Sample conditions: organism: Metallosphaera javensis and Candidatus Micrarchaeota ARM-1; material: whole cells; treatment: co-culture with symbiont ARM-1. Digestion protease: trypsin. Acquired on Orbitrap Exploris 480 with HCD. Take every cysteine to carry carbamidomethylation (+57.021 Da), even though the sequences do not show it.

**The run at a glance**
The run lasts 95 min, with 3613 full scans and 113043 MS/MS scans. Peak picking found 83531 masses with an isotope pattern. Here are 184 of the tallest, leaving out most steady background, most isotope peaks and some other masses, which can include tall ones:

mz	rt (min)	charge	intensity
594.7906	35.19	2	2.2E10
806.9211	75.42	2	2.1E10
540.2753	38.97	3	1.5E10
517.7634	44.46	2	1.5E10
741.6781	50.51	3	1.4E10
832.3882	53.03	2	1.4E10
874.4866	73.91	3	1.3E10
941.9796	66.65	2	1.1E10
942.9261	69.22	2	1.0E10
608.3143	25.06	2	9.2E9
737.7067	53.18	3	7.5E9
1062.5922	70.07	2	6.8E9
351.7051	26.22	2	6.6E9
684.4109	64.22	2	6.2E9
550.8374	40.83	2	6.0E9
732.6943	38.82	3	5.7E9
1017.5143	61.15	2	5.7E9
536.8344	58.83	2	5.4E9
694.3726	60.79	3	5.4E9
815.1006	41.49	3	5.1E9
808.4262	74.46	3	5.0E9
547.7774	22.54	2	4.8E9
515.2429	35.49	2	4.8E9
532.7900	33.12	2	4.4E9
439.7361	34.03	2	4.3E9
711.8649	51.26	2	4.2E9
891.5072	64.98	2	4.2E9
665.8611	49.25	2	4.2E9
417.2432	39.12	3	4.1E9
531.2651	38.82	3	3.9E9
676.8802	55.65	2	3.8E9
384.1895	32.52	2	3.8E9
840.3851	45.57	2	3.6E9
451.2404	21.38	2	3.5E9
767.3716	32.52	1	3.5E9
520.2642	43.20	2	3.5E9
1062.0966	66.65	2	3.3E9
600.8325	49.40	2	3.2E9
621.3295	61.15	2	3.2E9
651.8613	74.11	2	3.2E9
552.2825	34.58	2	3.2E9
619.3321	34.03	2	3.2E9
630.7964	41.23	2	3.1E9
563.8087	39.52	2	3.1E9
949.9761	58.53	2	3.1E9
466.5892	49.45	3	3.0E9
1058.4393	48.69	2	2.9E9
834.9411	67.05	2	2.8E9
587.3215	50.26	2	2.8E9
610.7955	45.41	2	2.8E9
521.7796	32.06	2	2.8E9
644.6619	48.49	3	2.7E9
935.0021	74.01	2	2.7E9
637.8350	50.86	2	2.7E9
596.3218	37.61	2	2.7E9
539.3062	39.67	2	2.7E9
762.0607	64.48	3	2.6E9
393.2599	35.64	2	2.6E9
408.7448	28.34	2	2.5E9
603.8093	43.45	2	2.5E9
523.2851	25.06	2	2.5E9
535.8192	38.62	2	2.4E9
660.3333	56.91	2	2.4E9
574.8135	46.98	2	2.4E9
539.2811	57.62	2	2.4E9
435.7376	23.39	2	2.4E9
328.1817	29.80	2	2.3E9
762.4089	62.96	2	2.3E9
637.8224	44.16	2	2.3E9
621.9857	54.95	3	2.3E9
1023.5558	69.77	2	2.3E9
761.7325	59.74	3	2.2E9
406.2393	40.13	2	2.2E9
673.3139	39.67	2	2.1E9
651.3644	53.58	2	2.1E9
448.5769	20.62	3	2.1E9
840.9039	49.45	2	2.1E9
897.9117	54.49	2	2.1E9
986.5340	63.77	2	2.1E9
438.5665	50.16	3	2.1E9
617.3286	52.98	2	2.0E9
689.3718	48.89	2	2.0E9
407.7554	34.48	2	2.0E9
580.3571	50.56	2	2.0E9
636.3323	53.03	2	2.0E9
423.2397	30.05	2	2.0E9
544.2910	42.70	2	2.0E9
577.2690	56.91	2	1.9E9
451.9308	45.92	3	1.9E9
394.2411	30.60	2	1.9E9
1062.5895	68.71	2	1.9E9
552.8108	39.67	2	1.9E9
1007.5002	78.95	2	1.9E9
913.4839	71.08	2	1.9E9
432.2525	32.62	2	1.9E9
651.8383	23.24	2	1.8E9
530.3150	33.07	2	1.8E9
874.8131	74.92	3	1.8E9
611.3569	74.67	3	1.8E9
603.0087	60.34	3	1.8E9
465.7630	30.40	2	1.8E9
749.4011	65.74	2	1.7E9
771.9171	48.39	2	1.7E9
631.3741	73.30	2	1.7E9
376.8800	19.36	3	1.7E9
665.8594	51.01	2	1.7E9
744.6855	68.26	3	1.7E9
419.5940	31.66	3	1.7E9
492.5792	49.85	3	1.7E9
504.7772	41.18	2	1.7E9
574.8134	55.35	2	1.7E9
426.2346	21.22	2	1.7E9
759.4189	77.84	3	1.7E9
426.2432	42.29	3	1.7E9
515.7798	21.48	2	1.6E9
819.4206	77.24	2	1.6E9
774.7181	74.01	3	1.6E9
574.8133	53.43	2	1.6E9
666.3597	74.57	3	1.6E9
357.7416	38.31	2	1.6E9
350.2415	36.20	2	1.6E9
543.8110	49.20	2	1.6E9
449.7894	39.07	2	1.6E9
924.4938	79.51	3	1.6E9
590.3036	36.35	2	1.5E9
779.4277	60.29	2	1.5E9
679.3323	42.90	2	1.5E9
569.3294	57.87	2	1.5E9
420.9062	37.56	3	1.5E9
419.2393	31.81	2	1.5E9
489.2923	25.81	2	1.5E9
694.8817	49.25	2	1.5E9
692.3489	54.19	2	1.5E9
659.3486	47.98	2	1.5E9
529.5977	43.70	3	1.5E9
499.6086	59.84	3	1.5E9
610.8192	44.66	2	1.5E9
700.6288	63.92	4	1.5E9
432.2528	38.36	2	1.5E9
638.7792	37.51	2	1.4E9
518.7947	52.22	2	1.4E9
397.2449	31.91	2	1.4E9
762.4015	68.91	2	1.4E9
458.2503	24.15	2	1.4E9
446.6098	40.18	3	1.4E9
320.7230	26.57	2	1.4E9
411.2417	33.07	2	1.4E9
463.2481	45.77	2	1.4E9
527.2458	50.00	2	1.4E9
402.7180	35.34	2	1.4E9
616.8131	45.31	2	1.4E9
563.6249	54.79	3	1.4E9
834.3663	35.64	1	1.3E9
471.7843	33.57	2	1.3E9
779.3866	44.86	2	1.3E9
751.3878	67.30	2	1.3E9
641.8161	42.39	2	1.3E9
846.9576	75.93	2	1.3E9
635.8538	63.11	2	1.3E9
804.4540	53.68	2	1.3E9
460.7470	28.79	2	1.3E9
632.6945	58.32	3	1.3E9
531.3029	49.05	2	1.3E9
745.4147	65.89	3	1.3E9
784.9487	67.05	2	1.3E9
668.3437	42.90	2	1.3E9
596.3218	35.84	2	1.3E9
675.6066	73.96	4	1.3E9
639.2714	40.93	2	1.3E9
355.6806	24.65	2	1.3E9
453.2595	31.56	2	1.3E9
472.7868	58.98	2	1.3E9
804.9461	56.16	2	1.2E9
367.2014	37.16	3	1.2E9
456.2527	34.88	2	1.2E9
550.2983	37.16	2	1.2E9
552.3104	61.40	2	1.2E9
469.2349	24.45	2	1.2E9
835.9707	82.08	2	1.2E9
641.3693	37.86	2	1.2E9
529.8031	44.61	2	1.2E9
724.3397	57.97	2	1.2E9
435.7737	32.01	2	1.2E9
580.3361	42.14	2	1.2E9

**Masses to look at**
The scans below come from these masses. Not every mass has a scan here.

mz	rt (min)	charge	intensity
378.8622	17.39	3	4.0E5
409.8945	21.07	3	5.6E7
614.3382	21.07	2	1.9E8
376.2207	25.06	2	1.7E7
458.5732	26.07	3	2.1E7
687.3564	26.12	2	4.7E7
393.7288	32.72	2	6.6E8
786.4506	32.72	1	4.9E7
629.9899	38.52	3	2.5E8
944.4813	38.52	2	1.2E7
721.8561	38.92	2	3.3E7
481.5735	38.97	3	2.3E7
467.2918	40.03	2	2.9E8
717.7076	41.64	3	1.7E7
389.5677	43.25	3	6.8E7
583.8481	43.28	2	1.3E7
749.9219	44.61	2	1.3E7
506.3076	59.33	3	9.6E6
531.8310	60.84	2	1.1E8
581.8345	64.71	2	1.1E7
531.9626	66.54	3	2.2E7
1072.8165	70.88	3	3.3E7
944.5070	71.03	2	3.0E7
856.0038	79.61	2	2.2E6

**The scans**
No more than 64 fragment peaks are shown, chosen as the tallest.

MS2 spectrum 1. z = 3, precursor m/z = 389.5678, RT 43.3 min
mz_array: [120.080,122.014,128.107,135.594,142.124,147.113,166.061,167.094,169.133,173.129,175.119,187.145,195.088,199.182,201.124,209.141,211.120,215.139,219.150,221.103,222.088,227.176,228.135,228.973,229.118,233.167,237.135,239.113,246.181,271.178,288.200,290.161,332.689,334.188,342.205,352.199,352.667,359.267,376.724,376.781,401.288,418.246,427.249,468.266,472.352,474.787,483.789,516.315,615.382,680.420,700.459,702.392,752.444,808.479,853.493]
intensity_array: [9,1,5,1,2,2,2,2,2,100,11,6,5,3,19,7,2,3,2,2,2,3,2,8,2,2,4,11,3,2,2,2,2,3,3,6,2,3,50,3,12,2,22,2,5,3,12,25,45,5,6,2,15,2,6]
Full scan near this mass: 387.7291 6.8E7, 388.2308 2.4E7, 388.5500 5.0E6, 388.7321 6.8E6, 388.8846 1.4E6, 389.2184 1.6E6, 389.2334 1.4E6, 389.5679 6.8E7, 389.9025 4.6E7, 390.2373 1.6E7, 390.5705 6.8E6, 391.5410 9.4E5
Putative IDs:
* SLLTHVDIIR, very high, 99%
Annotation: 175.12 -> y1 | 288.20 -> y2 | 401.29 -> y3 | 516.32 -> y4 | 615.38 -> y5 | 752.44 -> y6 | 376.72 -> y6²⁺ | 853.49 -> y7 | 427.25 -> y7²⁺ | 483.79 -> y8²⁺ | 201.12 -> b2 | 271.18 -> y2-NH3 | 418.25 -> y7-H2O²⁺ | 474.79 -> y8-H2O²⁺ | 173.13 -> a2 | 187.15 -> int LT-CO | 199.18 -> int LL-CO | 209.14 -> int HV-CO | 211.12 -> int TH-CO | 215.14 -> int LT | 221.10 -> int TH-H2O | 227.18 -> int LL | 229.12 -> int DI | 237.14 -> int HV | 239.11 -> int TH | 334.19 -> int LTH-H2O | 342.21 -> int DII | 352.20 -> int LTH

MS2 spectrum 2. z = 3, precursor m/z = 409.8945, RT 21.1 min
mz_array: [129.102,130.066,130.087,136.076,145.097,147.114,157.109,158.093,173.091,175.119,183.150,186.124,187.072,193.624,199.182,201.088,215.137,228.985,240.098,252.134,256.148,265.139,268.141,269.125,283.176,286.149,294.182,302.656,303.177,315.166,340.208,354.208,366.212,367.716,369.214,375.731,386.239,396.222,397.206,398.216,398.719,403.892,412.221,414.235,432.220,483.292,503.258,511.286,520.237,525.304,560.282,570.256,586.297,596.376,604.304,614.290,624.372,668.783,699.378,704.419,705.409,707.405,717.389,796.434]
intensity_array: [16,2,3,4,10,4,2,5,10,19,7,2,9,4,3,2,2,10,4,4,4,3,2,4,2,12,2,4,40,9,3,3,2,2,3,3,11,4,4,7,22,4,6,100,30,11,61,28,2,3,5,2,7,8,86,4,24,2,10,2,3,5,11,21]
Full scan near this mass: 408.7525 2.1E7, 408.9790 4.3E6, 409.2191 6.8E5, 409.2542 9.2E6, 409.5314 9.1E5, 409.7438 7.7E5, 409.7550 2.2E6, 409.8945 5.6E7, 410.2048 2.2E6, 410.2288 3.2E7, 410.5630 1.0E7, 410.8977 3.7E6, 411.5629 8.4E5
Putative IDs:
* KGELPVTAEQR, very high, 99%
Annotation: 175.12 -> y1 | 303.18 -> y2 | 432.22 -> y3 | 503.26 -> y4 | 252.13 -> y4²⁺ | 604.30 -> y5 | 302.66 -> y5²⁺ | 186.12 -> b2 | 315.17 -> b3 | 525.30 -> b5 | 624.37 -> b6 | 157.11 -> y1-H2O | 158.09 -> y1-NH3 | 286.15 -> y2-NH3 | 586.30 -> y5-H2O | 707.41 -> b7-H2O | 354.21 -> b7-H2O²⁺ | 596.38 -> a6 | 403.89 -> precursor-H2O³⁺ | 145.10 -> int TA-CO | 173.09 -> int TA | 187.07 -> int GE | 201.09 -> int AE | 369.21 -> int PVTA | 397.21 -> int GELP

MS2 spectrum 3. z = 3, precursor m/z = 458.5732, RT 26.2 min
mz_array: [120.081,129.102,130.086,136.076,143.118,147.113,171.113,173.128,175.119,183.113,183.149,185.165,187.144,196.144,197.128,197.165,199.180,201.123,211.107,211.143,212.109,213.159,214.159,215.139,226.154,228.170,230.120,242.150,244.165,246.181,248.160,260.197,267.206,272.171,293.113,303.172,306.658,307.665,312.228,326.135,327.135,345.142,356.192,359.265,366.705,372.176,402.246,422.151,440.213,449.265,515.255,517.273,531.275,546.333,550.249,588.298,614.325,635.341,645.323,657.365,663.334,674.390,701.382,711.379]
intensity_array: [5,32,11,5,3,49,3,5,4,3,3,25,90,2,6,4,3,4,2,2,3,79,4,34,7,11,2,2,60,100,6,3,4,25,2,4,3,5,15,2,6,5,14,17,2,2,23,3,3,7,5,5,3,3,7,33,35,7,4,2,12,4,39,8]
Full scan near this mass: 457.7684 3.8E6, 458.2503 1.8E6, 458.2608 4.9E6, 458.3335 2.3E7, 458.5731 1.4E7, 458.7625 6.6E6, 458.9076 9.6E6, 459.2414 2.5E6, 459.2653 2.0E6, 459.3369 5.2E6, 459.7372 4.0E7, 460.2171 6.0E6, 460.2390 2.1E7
Putative IDs: unidentified

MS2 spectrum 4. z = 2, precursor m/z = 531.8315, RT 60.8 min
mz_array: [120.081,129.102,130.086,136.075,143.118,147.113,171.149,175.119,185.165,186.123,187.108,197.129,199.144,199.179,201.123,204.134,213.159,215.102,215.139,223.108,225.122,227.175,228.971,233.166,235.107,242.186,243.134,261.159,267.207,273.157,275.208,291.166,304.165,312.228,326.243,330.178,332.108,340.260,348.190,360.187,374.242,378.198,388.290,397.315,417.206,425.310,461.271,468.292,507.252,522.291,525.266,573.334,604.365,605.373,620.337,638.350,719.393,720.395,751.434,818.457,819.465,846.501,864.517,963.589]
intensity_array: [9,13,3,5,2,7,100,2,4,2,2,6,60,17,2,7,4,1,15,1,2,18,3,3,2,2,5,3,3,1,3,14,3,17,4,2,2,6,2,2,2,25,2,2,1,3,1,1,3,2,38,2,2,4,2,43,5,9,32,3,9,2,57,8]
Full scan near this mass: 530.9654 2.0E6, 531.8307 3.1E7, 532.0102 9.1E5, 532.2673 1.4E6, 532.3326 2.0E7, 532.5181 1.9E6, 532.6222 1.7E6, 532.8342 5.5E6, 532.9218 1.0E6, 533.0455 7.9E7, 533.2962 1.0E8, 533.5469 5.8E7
Putative IDs:
* VVLLIFSSGK, very high, 99%
Annotation: 147.11 -> y1 | 204.13 -> y2 | 291.17 -> y3 | 378.20 -> y4 | 525.27 -> y5 | 638.35 -> y6 | 751.43 -> y7 | 864.52 -> y8 | 963.59 -> y9 | 199.14 -> b2 | 312.23 -> b3 | 425.31 -> b4 | 129.10 -> y1-H2O | 130.09 -> y1-NH3 | 186.12 -> y2-H2O | 187.11 -> y2-NH3 | 273.16 -> y3-H2O | 360.19 -> y4-H2O | 507.25 -> y5-H2O | 620.34 -> y6-H2O | 846.50 -> y8-H2O | 171.15 -> a2 | 397.32 -> a4 | 185.17 -> int VL-CO | 199.18 -> int LL-CO | 213.16 -> int VL | 227.18 -> int LL | 233.17 -> int IF-CO | 235.11 -> int FS | 261.16 -> int IF | 326.24 -> int VLL | 340.26 -> int LLI | 348.19 -> int IFS | 374.24 -> int LIF | 120.08 -> immonium F

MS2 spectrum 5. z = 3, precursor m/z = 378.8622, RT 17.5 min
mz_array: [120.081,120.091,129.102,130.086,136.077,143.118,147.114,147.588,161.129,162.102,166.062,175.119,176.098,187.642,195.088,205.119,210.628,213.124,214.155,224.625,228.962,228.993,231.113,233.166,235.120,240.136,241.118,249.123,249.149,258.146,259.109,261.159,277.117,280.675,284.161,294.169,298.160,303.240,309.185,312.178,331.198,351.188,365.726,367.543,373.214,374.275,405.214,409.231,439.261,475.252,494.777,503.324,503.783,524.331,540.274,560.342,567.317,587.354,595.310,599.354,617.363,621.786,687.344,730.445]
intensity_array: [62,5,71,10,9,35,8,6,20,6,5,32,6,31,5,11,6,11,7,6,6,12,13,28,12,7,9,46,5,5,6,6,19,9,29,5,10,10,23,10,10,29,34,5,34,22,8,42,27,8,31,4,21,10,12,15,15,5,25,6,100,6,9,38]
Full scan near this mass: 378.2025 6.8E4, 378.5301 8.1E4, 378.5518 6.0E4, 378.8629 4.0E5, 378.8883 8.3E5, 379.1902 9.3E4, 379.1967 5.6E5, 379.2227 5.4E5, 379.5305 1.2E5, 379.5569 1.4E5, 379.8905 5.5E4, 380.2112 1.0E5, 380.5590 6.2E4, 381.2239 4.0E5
Putative IDs:
* RHGPFMPHR, very high, 99%
Annotation: 175.12 -> y1 | 312.18 -> y2 | 409.23 -> y3 | 205.12 -> y3²⁺ | 540.27 -> y4 | 687.34 -> y5 | 294.17 -> b2 | 147.59 -> b2²⁺ | 351.19 -> b3 | 176.10 -> b3²⁺ | 224.63 -> b4²⁺ | 595.31 -> b5 | 298.16 -> b5²⁺ | 567.32 -> a5 | 120.08 -> immonium F

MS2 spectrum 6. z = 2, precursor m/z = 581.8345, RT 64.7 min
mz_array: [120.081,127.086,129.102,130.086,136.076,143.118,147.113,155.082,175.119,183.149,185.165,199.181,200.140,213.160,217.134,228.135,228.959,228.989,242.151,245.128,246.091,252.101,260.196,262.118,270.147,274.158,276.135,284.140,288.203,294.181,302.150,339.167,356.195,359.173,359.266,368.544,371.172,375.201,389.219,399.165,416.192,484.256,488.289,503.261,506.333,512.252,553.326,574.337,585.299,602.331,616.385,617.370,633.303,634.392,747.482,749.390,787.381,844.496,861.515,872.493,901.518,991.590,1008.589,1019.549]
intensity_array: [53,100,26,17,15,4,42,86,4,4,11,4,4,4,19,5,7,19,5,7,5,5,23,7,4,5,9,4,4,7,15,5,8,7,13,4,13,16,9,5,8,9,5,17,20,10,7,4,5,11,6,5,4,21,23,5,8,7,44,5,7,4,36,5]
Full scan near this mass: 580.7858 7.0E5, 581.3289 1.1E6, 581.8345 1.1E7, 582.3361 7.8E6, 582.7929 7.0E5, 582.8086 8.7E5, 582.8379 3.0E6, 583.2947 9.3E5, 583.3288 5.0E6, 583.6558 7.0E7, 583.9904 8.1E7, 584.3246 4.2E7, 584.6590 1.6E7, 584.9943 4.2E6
Putative IDs:
* GPFNLQFVIK, very high, 99%
Annotation: 147.11 -> y1 | 260.20 -> y2 | 359.27 -> y3 | 506.33 -> y4 | 634.39 -> y5 | 747.48 -> y6 | 861.52 -> y7 | 1008.59 -> y8 | 553.33 -> y9²⁺ | 155.08 -> b2 | 302.15 -> b3 | 416.19 -> b4 | 129.10 -> y1-H2O | 130.09 -> y1-NH3 | 617.37 -> y5-NH3 | 844.50 -> y7-NH3 | 284.14 -> b3-H2O | 399.17 -> b4-NH3 | 512.25 -> b5-NH3 | 787.38 -> b7-NH3 | 127.09 -> a2 | 274.16 -> a3 | 185.17 -> int VI-CO | 200.14 -> int NL-CO | 213.16 -> int VI | 217.13 -> int PF-CO | 228.14 -> int NL | 242.15 -> int LQ | 245.13 -> int PF | 262.12 -> int FN | 276.14 -> int QF | 356.20 -> int NLQ | 359.17 -> int PFN | 375.20 -> int FNL | 389.22 -> int LQF | 488.29 -> int LQFV | 503.26 -> int FNLQ | 120.08 -> immonium F

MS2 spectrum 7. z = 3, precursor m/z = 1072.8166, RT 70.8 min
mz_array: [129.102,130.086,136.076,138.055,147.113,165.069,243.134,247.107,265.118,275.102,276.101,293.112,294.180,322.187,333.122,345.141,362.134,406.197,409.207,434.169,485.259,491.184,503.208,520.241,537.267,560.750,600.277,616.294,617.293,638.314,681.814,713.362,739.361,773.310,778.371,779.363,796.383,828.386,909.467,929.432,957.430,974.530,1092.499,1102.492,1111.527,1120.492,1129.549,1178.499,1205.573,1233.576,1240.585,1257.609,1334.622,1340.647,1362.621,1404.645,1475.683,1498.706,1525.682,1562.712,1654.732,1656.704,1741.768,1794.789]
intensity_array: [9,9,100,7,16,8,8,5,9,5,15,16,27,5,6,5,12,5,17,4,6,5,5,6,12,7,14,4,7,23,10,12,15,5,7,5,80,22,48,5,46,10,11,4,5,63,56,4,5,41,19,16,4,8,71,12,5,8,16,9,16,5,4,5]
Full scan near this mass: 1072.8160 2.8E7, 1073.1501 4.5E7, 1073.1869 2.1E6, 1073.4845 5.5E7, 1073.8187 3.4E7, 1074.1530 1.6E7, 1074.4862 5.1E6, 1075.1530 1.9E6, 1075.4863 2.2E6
Putative IDs:
* ALYHDLEEYLEYESAMQGYLGTTQDFK at M+2, high, 85%
Annotation: 147.11 -> y1 | 294.18 -> y2 | 409.21 -> y3 | 537.27 -> y4 | 638.31 -> y5 | 739.36 -> y6 | 796.38 -> y7 | 909.47 -> y8 | 1129.55 -> y10 | 1257.61 -> y11 | 600.28 -> b5 | 713.36 -> b6 | 129.10 -> y1-H2O | 130.09 -> y1-NH3 | 520.24 -> y4-NH3 | 778.37 -> y7-H2O | 779.36 -> y7-NH3 | 1240.59 -> y11-NH3 | 1525.68 -> b26-H2O²⁺ | 243.13 -> int LE | 265.12 -> int EY-CO | 275.10 -> int EY-H2O | 293.11 -> int EY | 345.14 -> int TQD | 406.20 -> int EYL | 136.08 -> immonium Y

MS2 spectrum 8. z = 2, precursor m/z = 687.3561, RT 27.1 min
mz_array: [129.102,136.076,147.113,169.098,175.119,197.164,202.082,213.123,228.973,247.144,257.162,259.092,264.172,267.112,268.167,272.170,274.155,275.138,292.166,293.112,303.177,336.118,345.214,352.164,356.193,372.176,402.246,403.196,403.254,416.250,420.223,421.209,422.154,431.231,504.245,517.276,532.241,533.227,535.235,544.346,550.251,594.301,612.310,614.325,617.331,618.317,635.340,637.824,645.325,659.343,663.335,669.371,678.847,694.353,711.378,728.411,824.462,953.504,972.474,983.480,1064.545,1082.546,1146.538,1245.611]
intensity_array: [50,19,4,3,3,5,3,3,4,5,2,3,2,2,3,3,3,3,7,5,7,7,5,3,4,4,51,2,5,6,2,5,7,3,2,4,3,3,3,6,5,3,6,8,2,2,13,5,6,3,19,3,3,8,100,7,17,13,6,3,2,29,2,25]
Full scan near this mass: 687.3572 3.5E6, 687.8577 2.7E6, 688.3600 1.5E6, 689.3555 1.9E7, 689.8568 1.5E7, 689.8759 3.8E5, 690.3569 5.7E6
Putative IDs: not identified

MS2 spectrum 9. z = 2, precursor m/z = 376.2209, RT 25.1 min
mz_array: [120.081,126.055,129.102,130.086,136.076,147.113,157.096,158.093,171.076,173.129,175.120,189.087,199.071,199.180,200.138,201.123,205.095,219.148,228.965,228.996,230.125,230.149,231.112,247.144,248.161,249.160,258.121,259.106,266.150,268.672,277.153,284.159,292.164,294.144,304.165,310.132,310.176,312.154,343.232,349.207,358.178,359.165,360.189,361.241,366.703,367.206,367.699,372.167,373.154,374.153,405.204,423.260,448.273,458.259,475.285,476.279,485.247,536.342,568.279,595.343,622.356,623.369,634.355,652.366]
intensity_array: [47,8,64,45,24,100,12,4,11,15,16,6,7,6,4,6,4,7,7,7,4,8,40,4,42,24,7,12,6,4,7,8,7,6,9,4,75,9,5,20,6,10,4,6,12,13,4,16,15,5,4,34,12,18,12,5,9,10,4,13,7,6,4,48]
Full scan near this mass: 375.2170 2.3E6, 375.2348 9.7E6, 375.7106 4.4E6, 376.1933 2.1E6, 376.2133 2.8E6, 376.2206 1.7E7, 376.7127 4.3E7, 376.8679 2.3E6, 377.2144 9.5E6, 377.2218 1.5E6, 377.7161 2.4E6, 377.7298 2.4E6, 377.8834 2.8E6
Putative IDs:
* VGFVTTK, very high, 99%
Annotation: 147.11 -> y1 | 248.16 -> y2 | 349.21 -> y3 | 448.27 -> y4 | 595.34 -> y5 | 652.37 -> y6 | 157.10 -> b2 | 304.17 -> b3 | 130.09 -> y1-NH3 | 230.15 -> y2-H2O | 634.36 -> y6-H2O | 129.10 -> a2 | 173.13 -> int VT-CO | 201.12 -> int VT | 205.10 -> int GF | 219.15 -> int FV-CO | 247.14 -> int FV | 120.08 -> immonium F

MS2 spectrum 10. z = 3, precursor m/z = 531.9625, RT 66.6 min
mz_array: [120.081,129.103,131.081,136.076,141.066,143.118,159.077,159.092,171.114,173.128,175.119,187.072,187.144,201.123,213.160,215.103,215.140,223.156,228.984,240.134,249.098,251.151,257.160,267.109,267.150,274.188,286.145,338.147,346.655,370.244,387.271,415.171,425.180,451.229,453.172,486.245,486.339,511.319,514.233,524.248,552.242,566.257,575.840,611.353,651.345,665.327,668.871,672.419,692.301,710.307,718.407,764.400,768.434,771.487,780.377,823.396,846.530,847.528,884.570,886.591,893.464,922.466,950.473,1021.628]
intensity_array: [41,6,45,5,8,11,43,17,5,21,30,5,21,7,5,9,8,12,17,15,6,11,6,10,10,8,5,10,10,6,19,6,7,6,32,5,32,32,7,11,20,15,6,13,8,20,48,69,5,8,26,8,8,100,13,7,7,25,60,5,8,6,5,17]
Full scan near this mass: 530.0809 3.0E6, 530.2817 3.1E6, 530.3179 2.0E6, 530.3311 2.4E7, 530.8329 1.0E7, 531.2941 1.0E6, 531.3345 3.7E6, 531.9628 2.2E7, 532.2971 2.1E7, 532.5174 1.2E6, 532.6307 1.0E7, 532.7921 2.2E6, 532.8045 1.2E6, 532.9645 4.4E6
Putative IDs:
* GTVDAEHIVWVLVR, very high, 99%
Annotation: 175.12 -> y1 | 274.19 -> y2 | 387.27 -> y3 | 486.34 -> y4 | 672.42 -> y5 | 771.49 -> y6 | 884.57 -> y7 | 1021.63 -> y8 | 511.32 -> y8²⁺ | 575.84 -> y9²⁺ | 611.35 -> y10²⁺ | 668.87 -> y11²⁺ | 718.41 -> y12²⁺ | 159.08 -> b2 | 710.31 -> b7 | 823.40 -> b8 | 922.47 -> b9 | 257.16 -> y2-NH3 | 370.24 -> y3-NH3 | 141.07 -> b2-H2O | 240.13 -> b3-H2O | 692.30 -> b7-H2O | 346.66 -> b7-H2O²⁺ | 131.08 -> a2 | 173.13 -> int TV-CO | 187.07 -> int DA | 201.12 -> int TV | 213.16 -> int IV | 215.10 -> int VD | 223.16 -> int HI-CO | 249.10 -> int EH-H2O | 251.15 -> int HI | 267.11 -> int EH | 338.15 -> int AEH | 451.23 -> int AEHI | 453.17 -> int DAEH | 159.09 -> immonium W

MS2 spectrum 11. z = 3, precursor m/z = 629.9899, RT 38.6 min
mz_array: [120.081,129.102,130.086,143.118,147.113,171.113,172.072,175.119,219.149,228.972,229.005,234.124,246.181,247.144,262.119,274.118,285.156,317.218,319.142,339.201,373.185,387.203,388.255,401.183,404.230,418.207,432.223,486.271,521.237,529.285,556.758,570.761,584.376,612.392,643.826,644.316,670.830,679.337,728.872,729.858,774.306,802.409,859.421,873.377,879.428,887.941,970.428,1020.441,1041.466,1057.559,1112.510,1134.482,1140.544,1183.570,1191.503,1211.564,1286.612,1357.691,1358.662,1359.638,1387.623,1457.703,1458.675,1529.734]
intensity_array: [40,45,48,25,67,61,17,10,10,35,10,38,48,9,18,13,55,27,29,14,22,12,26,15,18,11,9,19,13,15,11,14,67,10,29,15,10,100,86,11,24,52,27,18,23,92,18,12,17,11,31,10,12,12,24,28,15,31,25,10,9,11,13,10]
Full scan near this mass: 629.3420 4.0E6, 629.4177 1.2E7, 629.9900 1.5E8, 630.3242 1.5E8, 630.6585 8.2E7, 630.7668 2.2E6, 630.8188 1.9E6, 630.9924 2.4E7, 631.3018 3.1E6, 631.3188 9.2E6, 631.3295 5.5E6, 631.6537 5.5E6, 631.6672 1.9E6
Putative IDs:
* IGNFVANDSDRDPVAAVK, very high, 99%
Annotation: 147.11 -> y1 | 246.18 -> y2 | 317.22 -> y3 | 388.26 -> y4 | 584.38 -> y6 | 1057.56 -> y10 | 529.29 -> y10²⁺ | 643.83 -> y12²⁺ | 679.34 -> y13²⁺ | 728.87 -> y14²⁺ | 802.41 -> y15²⁺ | 859.42 -> y16²⁺ | 887.94 -> y17²⁺ | 171.11 -> b2 | 285.16 -> b3 | 432.22 -> b4 | 129.10 -> y1-H2O | 130.09 -> y1-NH3 | 670.83 -> y13-NH3²⁺ | 879.43 -> y17-NH3²⁺ | 143.12 -> a2 | 404.23 -> a4 | 172.07 -> int GN | 219.15 -> int FV-CO | 234.12 -> int NF-CO | 247.14 -> int FV | 262.12 -> int NF | 319.14 -> int GNF | 339.20 -> int PVAA | 418.21 -> int GNFV | 120.08 -> immonium F

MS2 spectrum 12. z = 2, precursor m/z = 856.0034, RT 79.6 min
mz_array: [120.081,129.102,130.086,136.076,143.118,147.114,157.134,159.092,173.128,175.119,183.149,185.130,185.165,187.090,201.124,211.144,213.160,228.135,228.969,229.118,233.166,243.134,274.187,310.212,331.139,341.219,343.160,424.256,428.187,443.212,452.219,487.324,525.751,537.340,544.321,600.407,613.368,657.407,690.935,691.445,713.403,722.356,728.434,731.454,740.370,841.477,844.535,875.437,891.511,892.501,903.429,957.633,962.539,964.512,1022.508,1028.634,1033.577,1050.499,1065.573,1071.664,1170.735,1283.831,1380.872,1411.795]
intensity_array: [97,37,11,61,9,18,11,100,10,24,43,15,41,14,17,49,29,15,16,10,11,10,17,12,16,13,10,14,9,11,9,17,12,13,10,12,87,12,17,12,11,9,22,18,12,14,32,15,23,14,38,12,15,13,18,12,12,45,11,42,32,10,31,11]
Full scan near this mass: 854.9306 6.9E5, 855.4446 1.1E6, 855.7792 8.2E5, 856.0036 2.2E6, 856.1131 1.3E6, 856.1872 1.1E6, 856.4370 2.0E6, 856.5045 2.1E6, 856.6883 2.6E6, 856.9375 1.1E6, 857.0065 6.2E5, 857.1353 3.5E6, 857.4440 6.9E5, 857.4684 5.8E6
Putative IDs:
* SGWPLVNILMLGALVK, very high, 99%
Annotation: 147.11 -> y1 | 487.32 -> y5 | 600.41 -> y6 | 731.45 -> y7 | 844.54 -> y8 | 957.63 -> y9 | 1071.66 -> y10 | 1170.74 -> y11 | 1283.83 -> y12 | 1380.87 -> y13 | 690.94 -> y13²⁺ | 331.14 -> b3 | 428.19 -> b4 | 129.10 -> y1-H2O | 130.09 -> y1-NH3 | 962.54 -> b9-H2O | 310.21 -> int PLV | 341.22 -> int NIL | 424.26 -> int PLVN | 537.34 -> int PLVNI | 159.09 -> immonium W

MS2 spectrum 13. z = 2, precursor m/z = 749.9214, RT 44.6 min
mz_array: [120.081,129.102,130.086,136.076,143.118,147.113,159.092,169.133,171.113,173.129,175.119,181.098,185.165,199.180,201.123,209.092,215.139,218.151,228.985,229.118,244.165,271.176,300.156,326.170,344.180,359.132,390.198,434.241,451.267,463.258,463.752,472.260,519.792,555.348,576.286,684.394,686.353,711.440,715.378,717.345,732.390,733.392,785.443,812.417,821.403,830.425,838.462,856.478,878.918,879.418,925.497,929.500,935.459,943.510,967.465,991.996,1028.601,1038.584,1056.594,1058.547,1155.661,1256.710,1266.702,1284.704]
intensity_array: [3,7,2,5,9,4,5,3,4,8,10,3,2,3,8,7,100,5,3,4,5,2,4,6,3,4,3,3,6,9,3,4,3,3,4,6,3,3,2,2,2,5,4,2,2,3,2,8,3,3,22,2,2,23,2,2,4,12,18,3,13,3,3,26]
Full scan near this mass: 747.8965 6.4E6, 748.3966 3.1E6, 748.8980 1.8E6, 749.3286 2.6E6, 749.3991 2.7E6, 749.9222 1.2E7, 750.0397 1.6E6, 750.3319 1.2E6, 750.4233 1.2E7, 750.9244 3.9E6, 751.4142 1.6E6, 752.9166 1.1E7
Putative IDs:
* IIK(+14.02)GEETASIVEPV, moderate, 65%
* IIKGE(+14.02)ETASIVEPV, very low, 20%
Localization is not certain.
Annotation for the leading candidate: 215.14 -> y2 | 344.18 -> y3 | 555.35 -> b5 | 684.39 -> b6 | 785.44 -> b7 | 856.48 -> b8 | 943.51 -> b9 | 472.26 -> b9²⁺ | 1056.59 -> b10 | 1155.66 -> b11 | 1284.70 -> b12 | 326.17 -> y3-H2O | 838.46 -> b8-H2O | 925.50 -> b9-H2O | 463.26 -> b9-H2O²⁺ | 1038.58 -> b10-H2O | 519.79 -> b10-H2O²⁺ | 1266.70 -> b12-H2O | 199.18 -> a2 | 1028.60 -> a10 | 1256.71 -> a12 | 173.13 -> int SI-CO | 201.12 -> int SI | 229.12 -> int VE

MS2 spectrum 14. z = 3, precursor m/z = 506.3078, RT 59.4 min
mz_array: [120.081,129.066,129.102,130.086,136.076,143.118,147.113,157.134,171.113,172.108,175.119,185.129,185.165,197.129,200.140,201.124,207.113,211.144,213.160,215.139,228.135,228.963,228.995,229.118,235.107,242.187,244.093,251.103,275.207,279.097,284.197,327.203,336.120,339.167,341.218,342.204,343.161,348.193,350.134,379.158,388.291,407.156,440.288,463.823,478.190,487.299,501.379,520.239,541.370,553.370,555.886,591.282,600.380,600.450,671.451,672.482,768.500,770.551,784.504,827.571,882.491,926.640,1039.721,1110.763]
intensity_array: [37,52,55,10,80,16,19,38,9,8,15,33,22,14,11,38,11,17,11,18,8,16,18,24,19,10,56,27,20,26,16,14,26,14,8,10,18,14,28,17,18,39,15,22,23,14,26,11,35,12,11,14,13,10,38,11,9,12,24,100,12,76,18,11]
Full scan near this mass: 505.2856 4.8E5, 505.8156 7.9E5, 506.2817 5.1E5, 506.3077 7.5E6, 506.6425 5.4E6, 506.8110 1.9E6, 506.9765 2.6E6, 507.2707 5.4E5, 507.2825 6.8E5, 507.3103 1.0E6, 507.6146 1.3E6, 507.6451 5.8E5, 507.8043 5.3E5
Putative IDs:
* AGDYAIVGVAVLLKK, very high, 99%
Annotation: 147.11 -> y1 | 275.21 -> y2 | 388.29 -> y3 | 501.38 -> y4 | 600.45 -> y5 | 770.55 -> y7 | 827.57 -> y8 | 926.64 -> y9 | 463.82 -> y9²⁺ | 1039.72 -> y10 | 1110.76 -> y11 | 555.89 -> y11²⁺ | 129.07 -> b2 | 244.09 -> b3 | 407.16 -> b4 | 478.19 -> b5 | 591.28 -> b6 | 129.10 -> y1-H2O | 130.09 -> y1-NH3 | 143.12 -> int VA-CO | 157.13 -> int AI-CO | 171.11 -> int VA | 185.13 -> int AI | 185.17 -> int IV-CO | 207.11 -> int YA-CO | 213.16 -> int IV | 228.14 -> int GVA | 235.11 -> int YA | 242.19 -> int LK | 251.10 -> int DY-CO | 279.10 -> int DY | 284.20 -> int AIV | 327.20 -> int VGVA | 336.12 -> int GDY | 341.22 -> int AIVG | 348.19 -> int YAI | 350.13 -> int DYA | 136.08 -> immonium Y
Probably mixed in: DLLAIQAIR (2+, m/z 506.81): 175.12 -> y1 | 229.12 -> b2 | 342.20 -> b3 | 487.30 -> y4 | 600.38 -> y5 | 784.50 -> y7

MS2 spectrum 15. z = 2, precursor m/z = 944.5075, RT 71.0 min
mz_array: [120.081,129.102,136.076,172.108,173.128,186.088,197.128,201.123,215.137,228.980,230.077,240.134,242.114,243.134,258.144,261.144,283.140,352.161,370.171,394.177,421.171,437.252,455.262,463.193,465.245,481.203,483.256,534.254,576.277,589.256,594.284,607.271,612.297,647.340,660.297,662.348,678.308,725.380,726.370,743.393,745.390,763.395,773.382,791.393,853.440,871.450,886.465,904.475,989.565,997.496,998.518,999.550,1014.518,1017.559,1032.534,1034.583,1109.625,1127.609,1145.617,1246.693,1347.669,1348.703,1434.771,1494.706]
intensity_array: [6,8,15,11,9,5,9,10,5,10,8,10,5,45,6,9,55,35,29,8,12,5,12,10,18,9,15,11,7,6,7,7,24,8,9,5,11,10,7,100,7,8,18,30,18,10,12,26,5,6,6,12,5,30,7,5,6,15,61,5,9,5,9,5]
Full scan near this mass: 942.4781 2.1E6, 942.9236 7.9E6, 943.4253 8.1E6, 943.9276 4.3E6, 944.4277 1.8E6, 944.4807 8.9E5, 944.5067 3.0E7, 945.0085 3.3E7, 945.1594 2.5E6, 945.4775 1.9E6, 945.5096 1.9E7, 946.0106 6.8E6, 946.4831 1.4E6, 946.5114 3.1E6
Putative IDs: none found

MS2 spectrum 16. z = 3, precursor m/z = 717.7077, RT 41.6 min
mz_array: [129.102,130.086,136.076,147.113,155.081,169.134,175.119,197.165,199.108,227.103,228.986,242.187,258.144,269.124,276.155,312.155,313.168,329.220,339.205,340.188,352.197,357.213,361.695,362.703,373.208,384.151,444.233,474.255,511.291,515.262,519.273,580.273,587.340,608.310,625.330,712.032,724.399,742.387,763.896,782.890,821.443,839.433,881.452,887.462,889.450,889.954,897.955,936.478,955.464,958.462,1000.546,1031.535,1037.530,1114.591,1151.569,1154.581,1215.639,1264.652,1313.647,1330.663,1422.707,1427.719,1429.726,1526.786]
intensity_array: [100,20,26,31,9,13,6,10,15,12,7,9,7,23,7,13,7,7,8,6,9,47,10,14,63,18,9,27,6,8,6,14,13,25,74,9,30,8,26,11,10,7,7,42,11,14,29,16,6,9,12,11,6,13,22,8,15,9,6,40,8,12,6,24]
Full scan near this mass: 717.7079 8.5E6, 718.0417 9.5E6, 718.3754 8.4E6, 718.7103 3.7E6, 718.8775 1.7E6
Putative IDs:
* KIDPGNPVDTNIYHLTPEK, very high, 99%
Annotation: 147.11 -> y1 | 276.16 -> y2 | 373.21 -> y3 | 474.26 -> y4 | 587.34 -> y5 | 724.40 -> y6 | 362.70 -> y6²⁺ | 887.46 -> y7 | 444.23 -> y7²⁺ | 1000.55 -> y8 | 1114.59 -> y9 | 1215.64 -> y10 | 1330.66 -> y11 | 1429.73 -> y12 | 1526.79 -> y13 | 763.90 -> y13²⁺ | 897.96 -> y16²⁺ | 955.46 -> y17²⁺ | 242.19 -> b2 | 357.21 -> b3 | 511.29 -> b5 | 625.33 -> b6 | 313.17 -> b6²⁺ | 361.70 -> b7²⁺ | 936.48 -> b9 | 1037.53 -> b10 | 1151.57 -> b11 | 1264.65 -> b12 | 1427.72 -> b13 | 782.89 -> b14²⁺ | 839.43 -> b15²⁺ | 889.95 -> b16²⁺ | 129.10 -> y1-H2O | 130.09 -> y1-NH3 | 258.14 -> y2-H2O | 1313.65 -> y11-NH3 | 339.21 -> b3-H2O | 340.19 -> b3-NH3 | 881.45 -> b16-NH3²⁺ | 329.22 -> a3 | 712.03 -> precursor-NH3³⁺ | 155.08 -> int PG | 199.11 -> int TP | 227.10 -> int PE | 269.12 -> int PGN | 312.16 -> int PVD | 352.20 -> int HLT | 384.15 -> int DPGN | 515.26 -> int YHLT | 580.27 -> int PGNPVD | 136.08 -> immonium Y

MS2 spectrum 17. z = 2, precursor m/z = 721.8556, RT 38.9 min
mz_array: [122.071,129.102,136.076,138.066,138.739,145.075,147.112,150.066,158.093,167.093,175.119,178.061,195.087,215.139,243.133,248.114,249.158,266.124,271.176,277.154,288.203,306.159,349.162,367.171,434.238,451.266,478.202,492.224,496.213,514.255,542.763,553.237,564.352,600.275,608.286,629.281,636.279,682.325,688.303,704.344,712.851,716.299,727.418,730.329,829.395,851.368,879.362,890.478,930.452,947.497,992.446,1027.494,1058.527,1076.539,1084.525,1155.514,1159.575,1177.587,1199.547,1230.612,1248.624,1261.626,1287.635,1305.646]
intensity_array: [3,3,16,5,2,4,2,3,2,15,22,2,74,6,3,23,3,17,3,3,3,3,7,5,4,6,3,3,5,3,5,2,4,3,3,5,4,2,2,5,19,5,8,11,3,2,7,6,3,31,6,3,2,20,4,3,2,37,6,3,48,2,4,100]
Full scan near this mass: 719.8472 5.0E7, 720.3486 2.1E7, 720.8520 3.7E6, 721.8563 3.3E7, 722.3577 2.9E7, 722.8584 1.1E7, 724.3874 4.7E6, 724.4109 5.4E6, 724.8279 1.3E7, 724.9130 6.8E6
Putative IDs:
* HGATEGYYIYLR, very high, 99%
Annotation: 175.12 -> y1 | 288.20 -> y2 | 451.27 -> y3 | 564.35 -> y4 | 727.42 -> y5 | 890.48 -> y6 | 947.50 -> y7 | 1076.54 -> y8 | 1177.59 -> y9 | 1248.62 -> y10 | 1305.65 -> y11 | 195.09 -> b2 | 266.12 -> b3 | 367.17 -> b4 | 496.21 -> b5 | 553.24 -> b6 | 716.30 -> b7 | 879.36 -> b8 | 992.45 -> b9 | 1155.51 -> b10 | 158.09 -> y1-NH3 | 271.18 -> y2-NH3 | 434.24 -> y3-NH3 | 1058.53 -> y8-H2O | 1159.58 -> y9-H2O | 1230.61 -> y10-H2O | 1287.64 -> y11-H2O | 248.11 -> b3-H2O | 349.16 -> b4-H2O | 478.20 -> b5-H2O | 167.09 -> a2 | 688.30 -> a7 | 851.37 -> a8 | 712.85 -> precursor-H2O²⁺ | 249.16 -> int YI-CO | 277.15 -> int YI | 136.08 -> immonium Y

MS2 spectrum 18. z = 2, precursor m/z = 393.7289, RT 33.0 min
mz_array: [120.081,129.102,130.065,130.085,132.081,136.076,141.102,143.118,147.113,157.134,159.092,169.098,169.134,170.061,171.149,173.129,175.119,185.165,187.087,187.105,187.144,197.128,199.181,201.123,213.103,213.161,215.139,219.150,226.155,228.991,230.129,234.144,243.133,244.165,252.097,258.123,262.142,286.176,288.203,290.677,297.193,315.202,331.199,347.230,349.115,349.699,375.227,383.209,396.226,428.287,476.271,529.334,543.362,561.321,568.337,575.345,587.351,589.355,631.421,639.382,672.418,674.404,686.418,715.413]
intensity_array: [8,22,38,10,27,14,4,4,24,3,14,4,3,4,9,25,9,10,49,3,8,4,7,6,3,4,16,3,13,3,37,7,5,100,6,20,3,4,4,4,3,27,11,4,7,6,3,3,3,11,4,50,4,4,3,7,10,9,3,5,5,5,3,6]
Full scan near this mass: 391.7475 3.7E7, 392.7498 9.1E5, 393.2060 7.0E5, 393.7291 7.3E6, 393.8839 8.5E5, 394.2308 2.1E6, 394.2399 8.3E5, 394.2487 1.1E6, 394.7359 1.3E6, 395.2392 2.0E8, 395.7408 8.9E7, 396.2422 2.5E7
Putative IDs:
* AWTLAPK, very high, 99%
Annotation: 147.11 -> y1 | 244.17 -> y2 | 315.20 -> y3 | 428.29 -> y4 | 529.33 -> y5 | 715.41 -> y6 | 258.12 -> b2 | 129.10 -> y1-H2O | 130.09 -> y1-NH3 | 226.16 -> y2-H2O | 297.19 -> y3-H2O | 349.70 -> y6-NH3²⁺ | 230.13 -> a2 | 141.10 -> int AP-CO | 169.10 -> int AP | 187.14 -> int TL-CO | 197.13 -> int TL-H2O | 215.14 -> int TL | 286.18 -> int TLA | 159.09 -> immonium W

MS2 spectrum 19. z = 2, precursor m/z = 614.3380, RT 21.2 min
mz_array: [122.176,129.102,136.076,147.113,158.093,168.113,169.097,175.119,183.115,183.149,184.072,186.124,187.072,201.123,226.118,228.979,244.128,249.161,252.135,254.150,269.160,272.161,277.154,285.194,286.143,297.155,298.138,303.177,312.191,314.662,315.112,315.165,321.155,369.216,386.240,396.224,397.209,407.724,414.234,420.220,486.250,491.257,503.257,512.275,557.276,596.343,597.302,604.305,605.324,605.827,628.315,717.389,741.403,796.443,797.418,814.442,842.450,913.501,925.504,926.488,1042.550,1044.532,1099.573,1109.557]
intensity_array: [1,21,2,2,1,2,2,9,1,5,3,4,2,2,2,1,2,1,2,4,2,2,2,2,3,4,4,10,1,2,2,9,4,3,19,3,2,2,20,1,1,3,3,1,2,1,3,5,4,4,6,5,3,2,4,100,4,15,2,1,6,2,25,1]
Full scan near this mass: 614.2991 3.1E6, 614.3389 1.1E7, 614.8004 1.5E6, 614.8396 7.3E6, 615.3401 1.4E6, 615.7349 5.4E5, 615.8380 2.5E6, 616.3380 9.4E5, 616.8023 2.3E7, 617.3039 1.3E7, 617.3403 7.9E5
The same neutral mass as scan 2, at another charge and at about the same time. Recurring here: scan 2's b2, b3, y1, y2, y4 and y5.
Putative IDs:
* KGELPVTAEQR, very high, 98%
Annotation: 175.12 -> y1 | 303.18 -> y2 | 503.26 -> y4 | 604.31 -> y5 | 913.50 -> y8 | 1042.55 -> y9 | 1099.57 -> y10 | 186.12 -> b2 | 315.17 -> b3 | 925.50 -> b9 | 158.09 -> y1-NH3 | 168.11 -> b2-H2O | 169.10 -> b2-NH3 | 297.16 -> b3-H2O | 298.14 -> b3-NH3 | 254.15 -> b5-H2O²⁺ | 605.83 -> precursor-NH3²⁺ | 272.16 -> int VTA | 369.22 -> int PVTA | 397.21 -> int GELP

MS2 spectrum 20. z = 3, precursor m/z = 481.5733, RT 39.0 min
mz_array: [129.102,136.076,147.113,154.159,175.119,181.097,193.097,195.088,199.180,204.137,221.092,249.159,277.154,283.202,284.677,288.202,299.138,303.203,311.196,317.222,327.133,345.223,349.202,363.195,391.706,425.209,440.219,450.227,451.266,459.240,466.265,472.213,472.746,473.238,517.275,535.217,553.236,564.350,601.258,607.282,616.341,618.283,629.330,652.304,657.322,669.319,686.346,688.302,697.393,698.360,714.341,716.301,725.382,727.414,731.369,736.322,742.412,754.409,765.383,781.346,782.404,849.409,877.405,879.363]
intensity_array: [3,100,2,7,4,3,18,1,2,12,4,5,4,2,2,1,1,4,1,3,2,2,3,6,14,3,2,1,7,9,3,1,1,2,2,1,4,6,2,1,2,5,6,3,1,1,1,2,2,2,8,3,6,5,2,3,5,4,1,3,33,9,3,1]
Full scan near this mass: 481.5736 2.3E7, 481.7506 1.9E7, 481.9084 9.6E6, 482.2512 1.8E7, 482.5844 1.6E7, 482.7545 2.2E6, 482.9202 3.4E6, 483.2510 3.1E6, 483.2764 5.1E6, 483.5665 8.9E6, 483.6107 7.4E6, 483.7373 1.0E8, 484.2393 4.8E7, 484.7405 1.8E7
The same neutral mass as scan 17, at another charge and at about the same time. Shared peaks include scan 17's b6, b7, b8, y1, y2, y3, y4 and y5.
Putative IDs:
* HGATEGYYIYLR, very high, 99%
Annotation: 175.12 -> y1 | 288.20 -> y2 | 451.27 -> y3 | 564.35 -> y4 | 727.41 -> y5 | 195.09 -> b2 | 553.24 -> b6 | 716.30 -> b7 | 879.36 -> b8 | 688.30 -> a7 | 440.22 -> int YYI | 136.08 -> immonium Y

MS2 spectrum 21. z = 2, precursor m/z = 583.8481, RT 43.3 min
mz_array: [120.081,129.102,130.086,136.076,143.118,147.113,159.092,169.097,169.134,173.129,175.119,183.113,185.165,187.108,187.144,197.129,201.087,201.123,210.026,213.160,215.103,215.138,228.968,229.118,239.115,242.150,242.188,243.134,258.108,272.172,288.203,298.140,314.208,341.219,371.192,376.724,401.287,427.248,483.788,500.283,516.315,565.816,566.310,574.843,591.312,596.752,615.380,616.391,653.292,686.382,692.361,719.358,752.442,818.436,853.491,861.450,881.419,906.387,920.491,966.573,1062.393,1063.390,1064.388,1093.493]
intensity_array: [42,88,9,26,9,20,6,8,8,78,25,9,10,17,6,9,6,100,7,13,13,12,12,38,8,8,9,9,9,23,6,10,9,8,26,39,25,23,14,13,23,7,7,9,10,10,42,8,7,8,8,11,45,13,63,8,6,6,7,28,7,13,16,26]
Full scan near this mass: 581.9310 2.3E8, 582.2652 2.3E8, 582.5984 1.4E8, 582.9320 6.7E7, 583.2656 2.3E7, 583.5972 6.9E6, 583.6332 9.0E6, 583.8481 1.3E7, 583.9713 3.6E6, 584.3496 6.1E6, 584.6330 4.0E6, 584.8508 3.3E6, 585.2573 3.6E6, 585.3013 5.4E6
The same neutral mass as scan 1, in a different charge state and at about the same time. The peaks in common include scan 1's y3, y4, y5, y6, y6²⁺, y7, y7²⁺ and y8²⁺.
Putative IDs:
* SLLTHVDIIR, very high, 99%
Annotation: 175.12 -> y1 | 288.20 -> y2 | 401.29 -> y3 | 516.32 -> y4 | 615.38 -> y5 | 752.44 -> y6 | 376.72 -> y6²⁺ | 853.49 -> y7 | 427.25 -> y7²⁺ | 966.57 -> y8 | 483.79 -> y8²⁺ | 201.12 -> b2 | 314.21 -> b3 | 183.11 -> b2-H2O | 173.13 -> a2 | 574.84 -> precursor-H2O²⁺ | 187.11 -> int VD-CO | 187.14 -> int LT-CO | 197.13 -> int LT-H2O | 215.10 -> int VD | 215.14 -> int LT | 229.12 -> int DI | 239.12 -> int TH

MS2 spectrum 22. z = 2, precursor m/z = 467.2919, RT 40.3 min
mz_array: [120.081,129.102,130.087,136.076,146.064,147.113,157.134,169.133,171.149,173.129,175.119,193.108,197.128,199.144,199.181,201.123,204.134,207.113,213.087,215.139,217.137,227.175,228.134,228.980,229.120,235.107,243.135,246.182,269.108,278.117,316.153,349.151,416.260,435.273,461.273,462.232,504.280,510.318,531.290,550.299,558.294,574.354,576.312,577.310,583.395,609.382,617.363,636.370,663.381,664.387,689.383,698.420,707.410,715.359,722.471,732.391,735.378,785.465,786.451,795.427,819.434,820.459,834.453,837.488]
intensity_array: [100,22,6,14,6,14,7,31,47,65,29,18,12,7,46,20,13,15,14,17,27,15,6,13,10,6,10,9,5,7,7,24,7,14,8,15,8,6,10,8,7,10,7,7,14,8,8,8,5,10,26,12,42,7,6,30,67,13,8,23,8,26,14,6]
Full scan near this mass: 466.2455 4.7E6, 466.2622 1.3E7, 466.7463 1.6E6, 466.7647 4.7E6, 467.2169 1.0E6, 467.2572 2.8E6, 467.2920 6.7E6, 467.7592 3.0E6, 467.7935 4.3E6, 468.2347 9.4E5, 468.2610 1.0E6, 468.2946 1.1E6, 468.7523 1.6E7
Putative IDs:
* ILAYNIVK, very high, 98%
Annotation: 147.11 -> y1 | 246.18 -> y2 | 636.37 -> y5 | 707.41 -> y6 | 227.18 -> b2 | 461.27 -> b4 | 129.10 -> y1-H2O | 130.09 -> y1-NH3 | 558.29 -> b5-NH3 | 199.18 -> a2 | 136.08 -> immonium Y

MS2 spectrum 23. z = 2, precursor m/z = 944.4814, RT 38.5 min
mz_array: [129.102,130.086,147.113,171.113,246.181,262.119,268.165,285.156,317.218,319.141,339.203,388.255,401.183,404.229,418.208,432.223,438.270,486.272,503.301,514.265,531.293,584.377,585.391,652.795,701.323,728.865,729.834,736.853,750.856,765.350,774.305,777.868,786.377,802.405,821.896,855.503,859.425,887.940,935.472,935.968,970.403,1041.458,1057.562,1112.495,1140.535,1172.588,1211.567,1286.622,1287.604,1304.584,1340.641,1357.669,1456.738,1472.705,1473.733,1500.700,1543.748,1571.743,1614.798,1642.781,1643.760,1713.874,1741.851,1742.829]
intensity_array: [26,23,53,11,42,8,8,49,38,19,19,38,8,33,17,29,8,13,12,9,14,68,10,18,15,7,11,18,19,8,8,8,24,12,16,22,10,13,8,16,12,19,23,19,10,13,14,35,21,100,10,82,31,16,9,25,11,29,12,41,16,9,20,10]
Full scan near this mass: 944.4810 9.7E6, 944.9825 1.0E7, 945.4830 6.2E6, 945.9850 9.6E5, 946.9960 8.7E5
Same neutral mass as scan 11, at another charge and at about the same time. Shared peaks include that scan's y2, y3, y4, y6, y10, y15²⁺, y16²⁺ and y17²⁺.
Putative IDs:
* IGNFVANDSDRDPVAAVK, very high, 99%
Annotation: 147.11 -> y1 | 246.18 -> y2 | 317.22 -> y3 | 388.26 -> y4 | 584.38 -> y6 | 855.50 -> y8 | 1057.56 -> y10 | 1172.59 -> y11 | 1286.62 -> y12 | 1357.67 -> y13 | 1456.74 -> y14 | 802.41 -> y15²⁺ | 859.43 -> y16²⁺ | 887.94 -> y17²⁺ | 171.11 -> b2 | 285.16 -> b3 | 432.22 -> b4 | 531.29 -> b5 | 1304.58 -> b12 | 652.80 -> b12²⁺ | 701.32 -> b13²⁺ | 1500.70 -> b14 | 750.86 -> b14²⁺ | 1571.74 -> b15 | 786.38 -> b15²⁺ | 1642.78 -> b16 | 821.90 -> b16²⁺ | 1741.85 -> b17 | 129.10 -> y1-H2O | 130.09 -> y1-NH3 | 1340.64 -> y13-NH3 | 514.27 -> b5-NH3 | 777.87 -> b15-NH3²⁺ | 404.23 -> a4 | 503.30 -> a5 | 1472.71 -> a14 | 1543.75 -> a15 | 935.47 -> precursor-H2O²⁺ | 935.97 -> precursor-NH3²⁺ | 262.12 -> int NF | 268.17 -> int PVA | 319.14 -> int GNF | 339.20 -> int PVAA | 418.21 -> int GNFV | 438.27 -> int PVAAV

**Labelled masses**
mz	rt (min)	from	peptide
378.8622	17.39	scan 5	RHGPFMPHR
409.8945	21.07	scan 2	KGELPVTAEQR
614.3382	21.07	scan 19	KGELPVTAEQR
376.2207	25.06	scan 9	VGFVTTK
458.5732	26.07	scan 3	unassigned
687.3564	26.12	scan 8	unassigned
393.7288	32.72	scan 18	AWTLAPK
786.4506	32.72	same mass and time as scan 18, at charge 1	AWTLAPK
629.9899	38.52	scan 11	IGNFVANDSDRDPVAAVK
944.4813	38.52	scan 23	IGNFVANDSDRDPVAAVK
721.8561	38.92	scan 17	HGATEGYYIYLR
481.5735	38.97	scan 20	HGATEGYYIYLR
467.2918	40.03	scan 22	ILAYNIVK
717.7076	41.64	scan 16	KIDPGNPVDTNIYHLTPEK
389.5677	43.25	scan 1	SLLTHVDIIR
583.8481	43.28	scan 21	SLLTHVDIIR
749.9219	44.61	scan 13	IIK(+14.02)GEETASIVEPV (site uncertain)
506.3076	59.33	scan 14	AGDYAIVGVAVLLKK
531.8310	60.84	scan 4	VVLLIFSSGK
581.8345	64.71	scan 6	GPFNLQFVIK
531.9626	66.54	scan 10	GTVDAEHIVWVLVR
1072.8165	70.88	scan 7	ALYHDLEEYLEYESAMQGYLGTTQDFK at M+2
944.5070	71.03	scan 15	unassigned
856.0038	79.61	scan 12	SGWPLVNILMLGALVK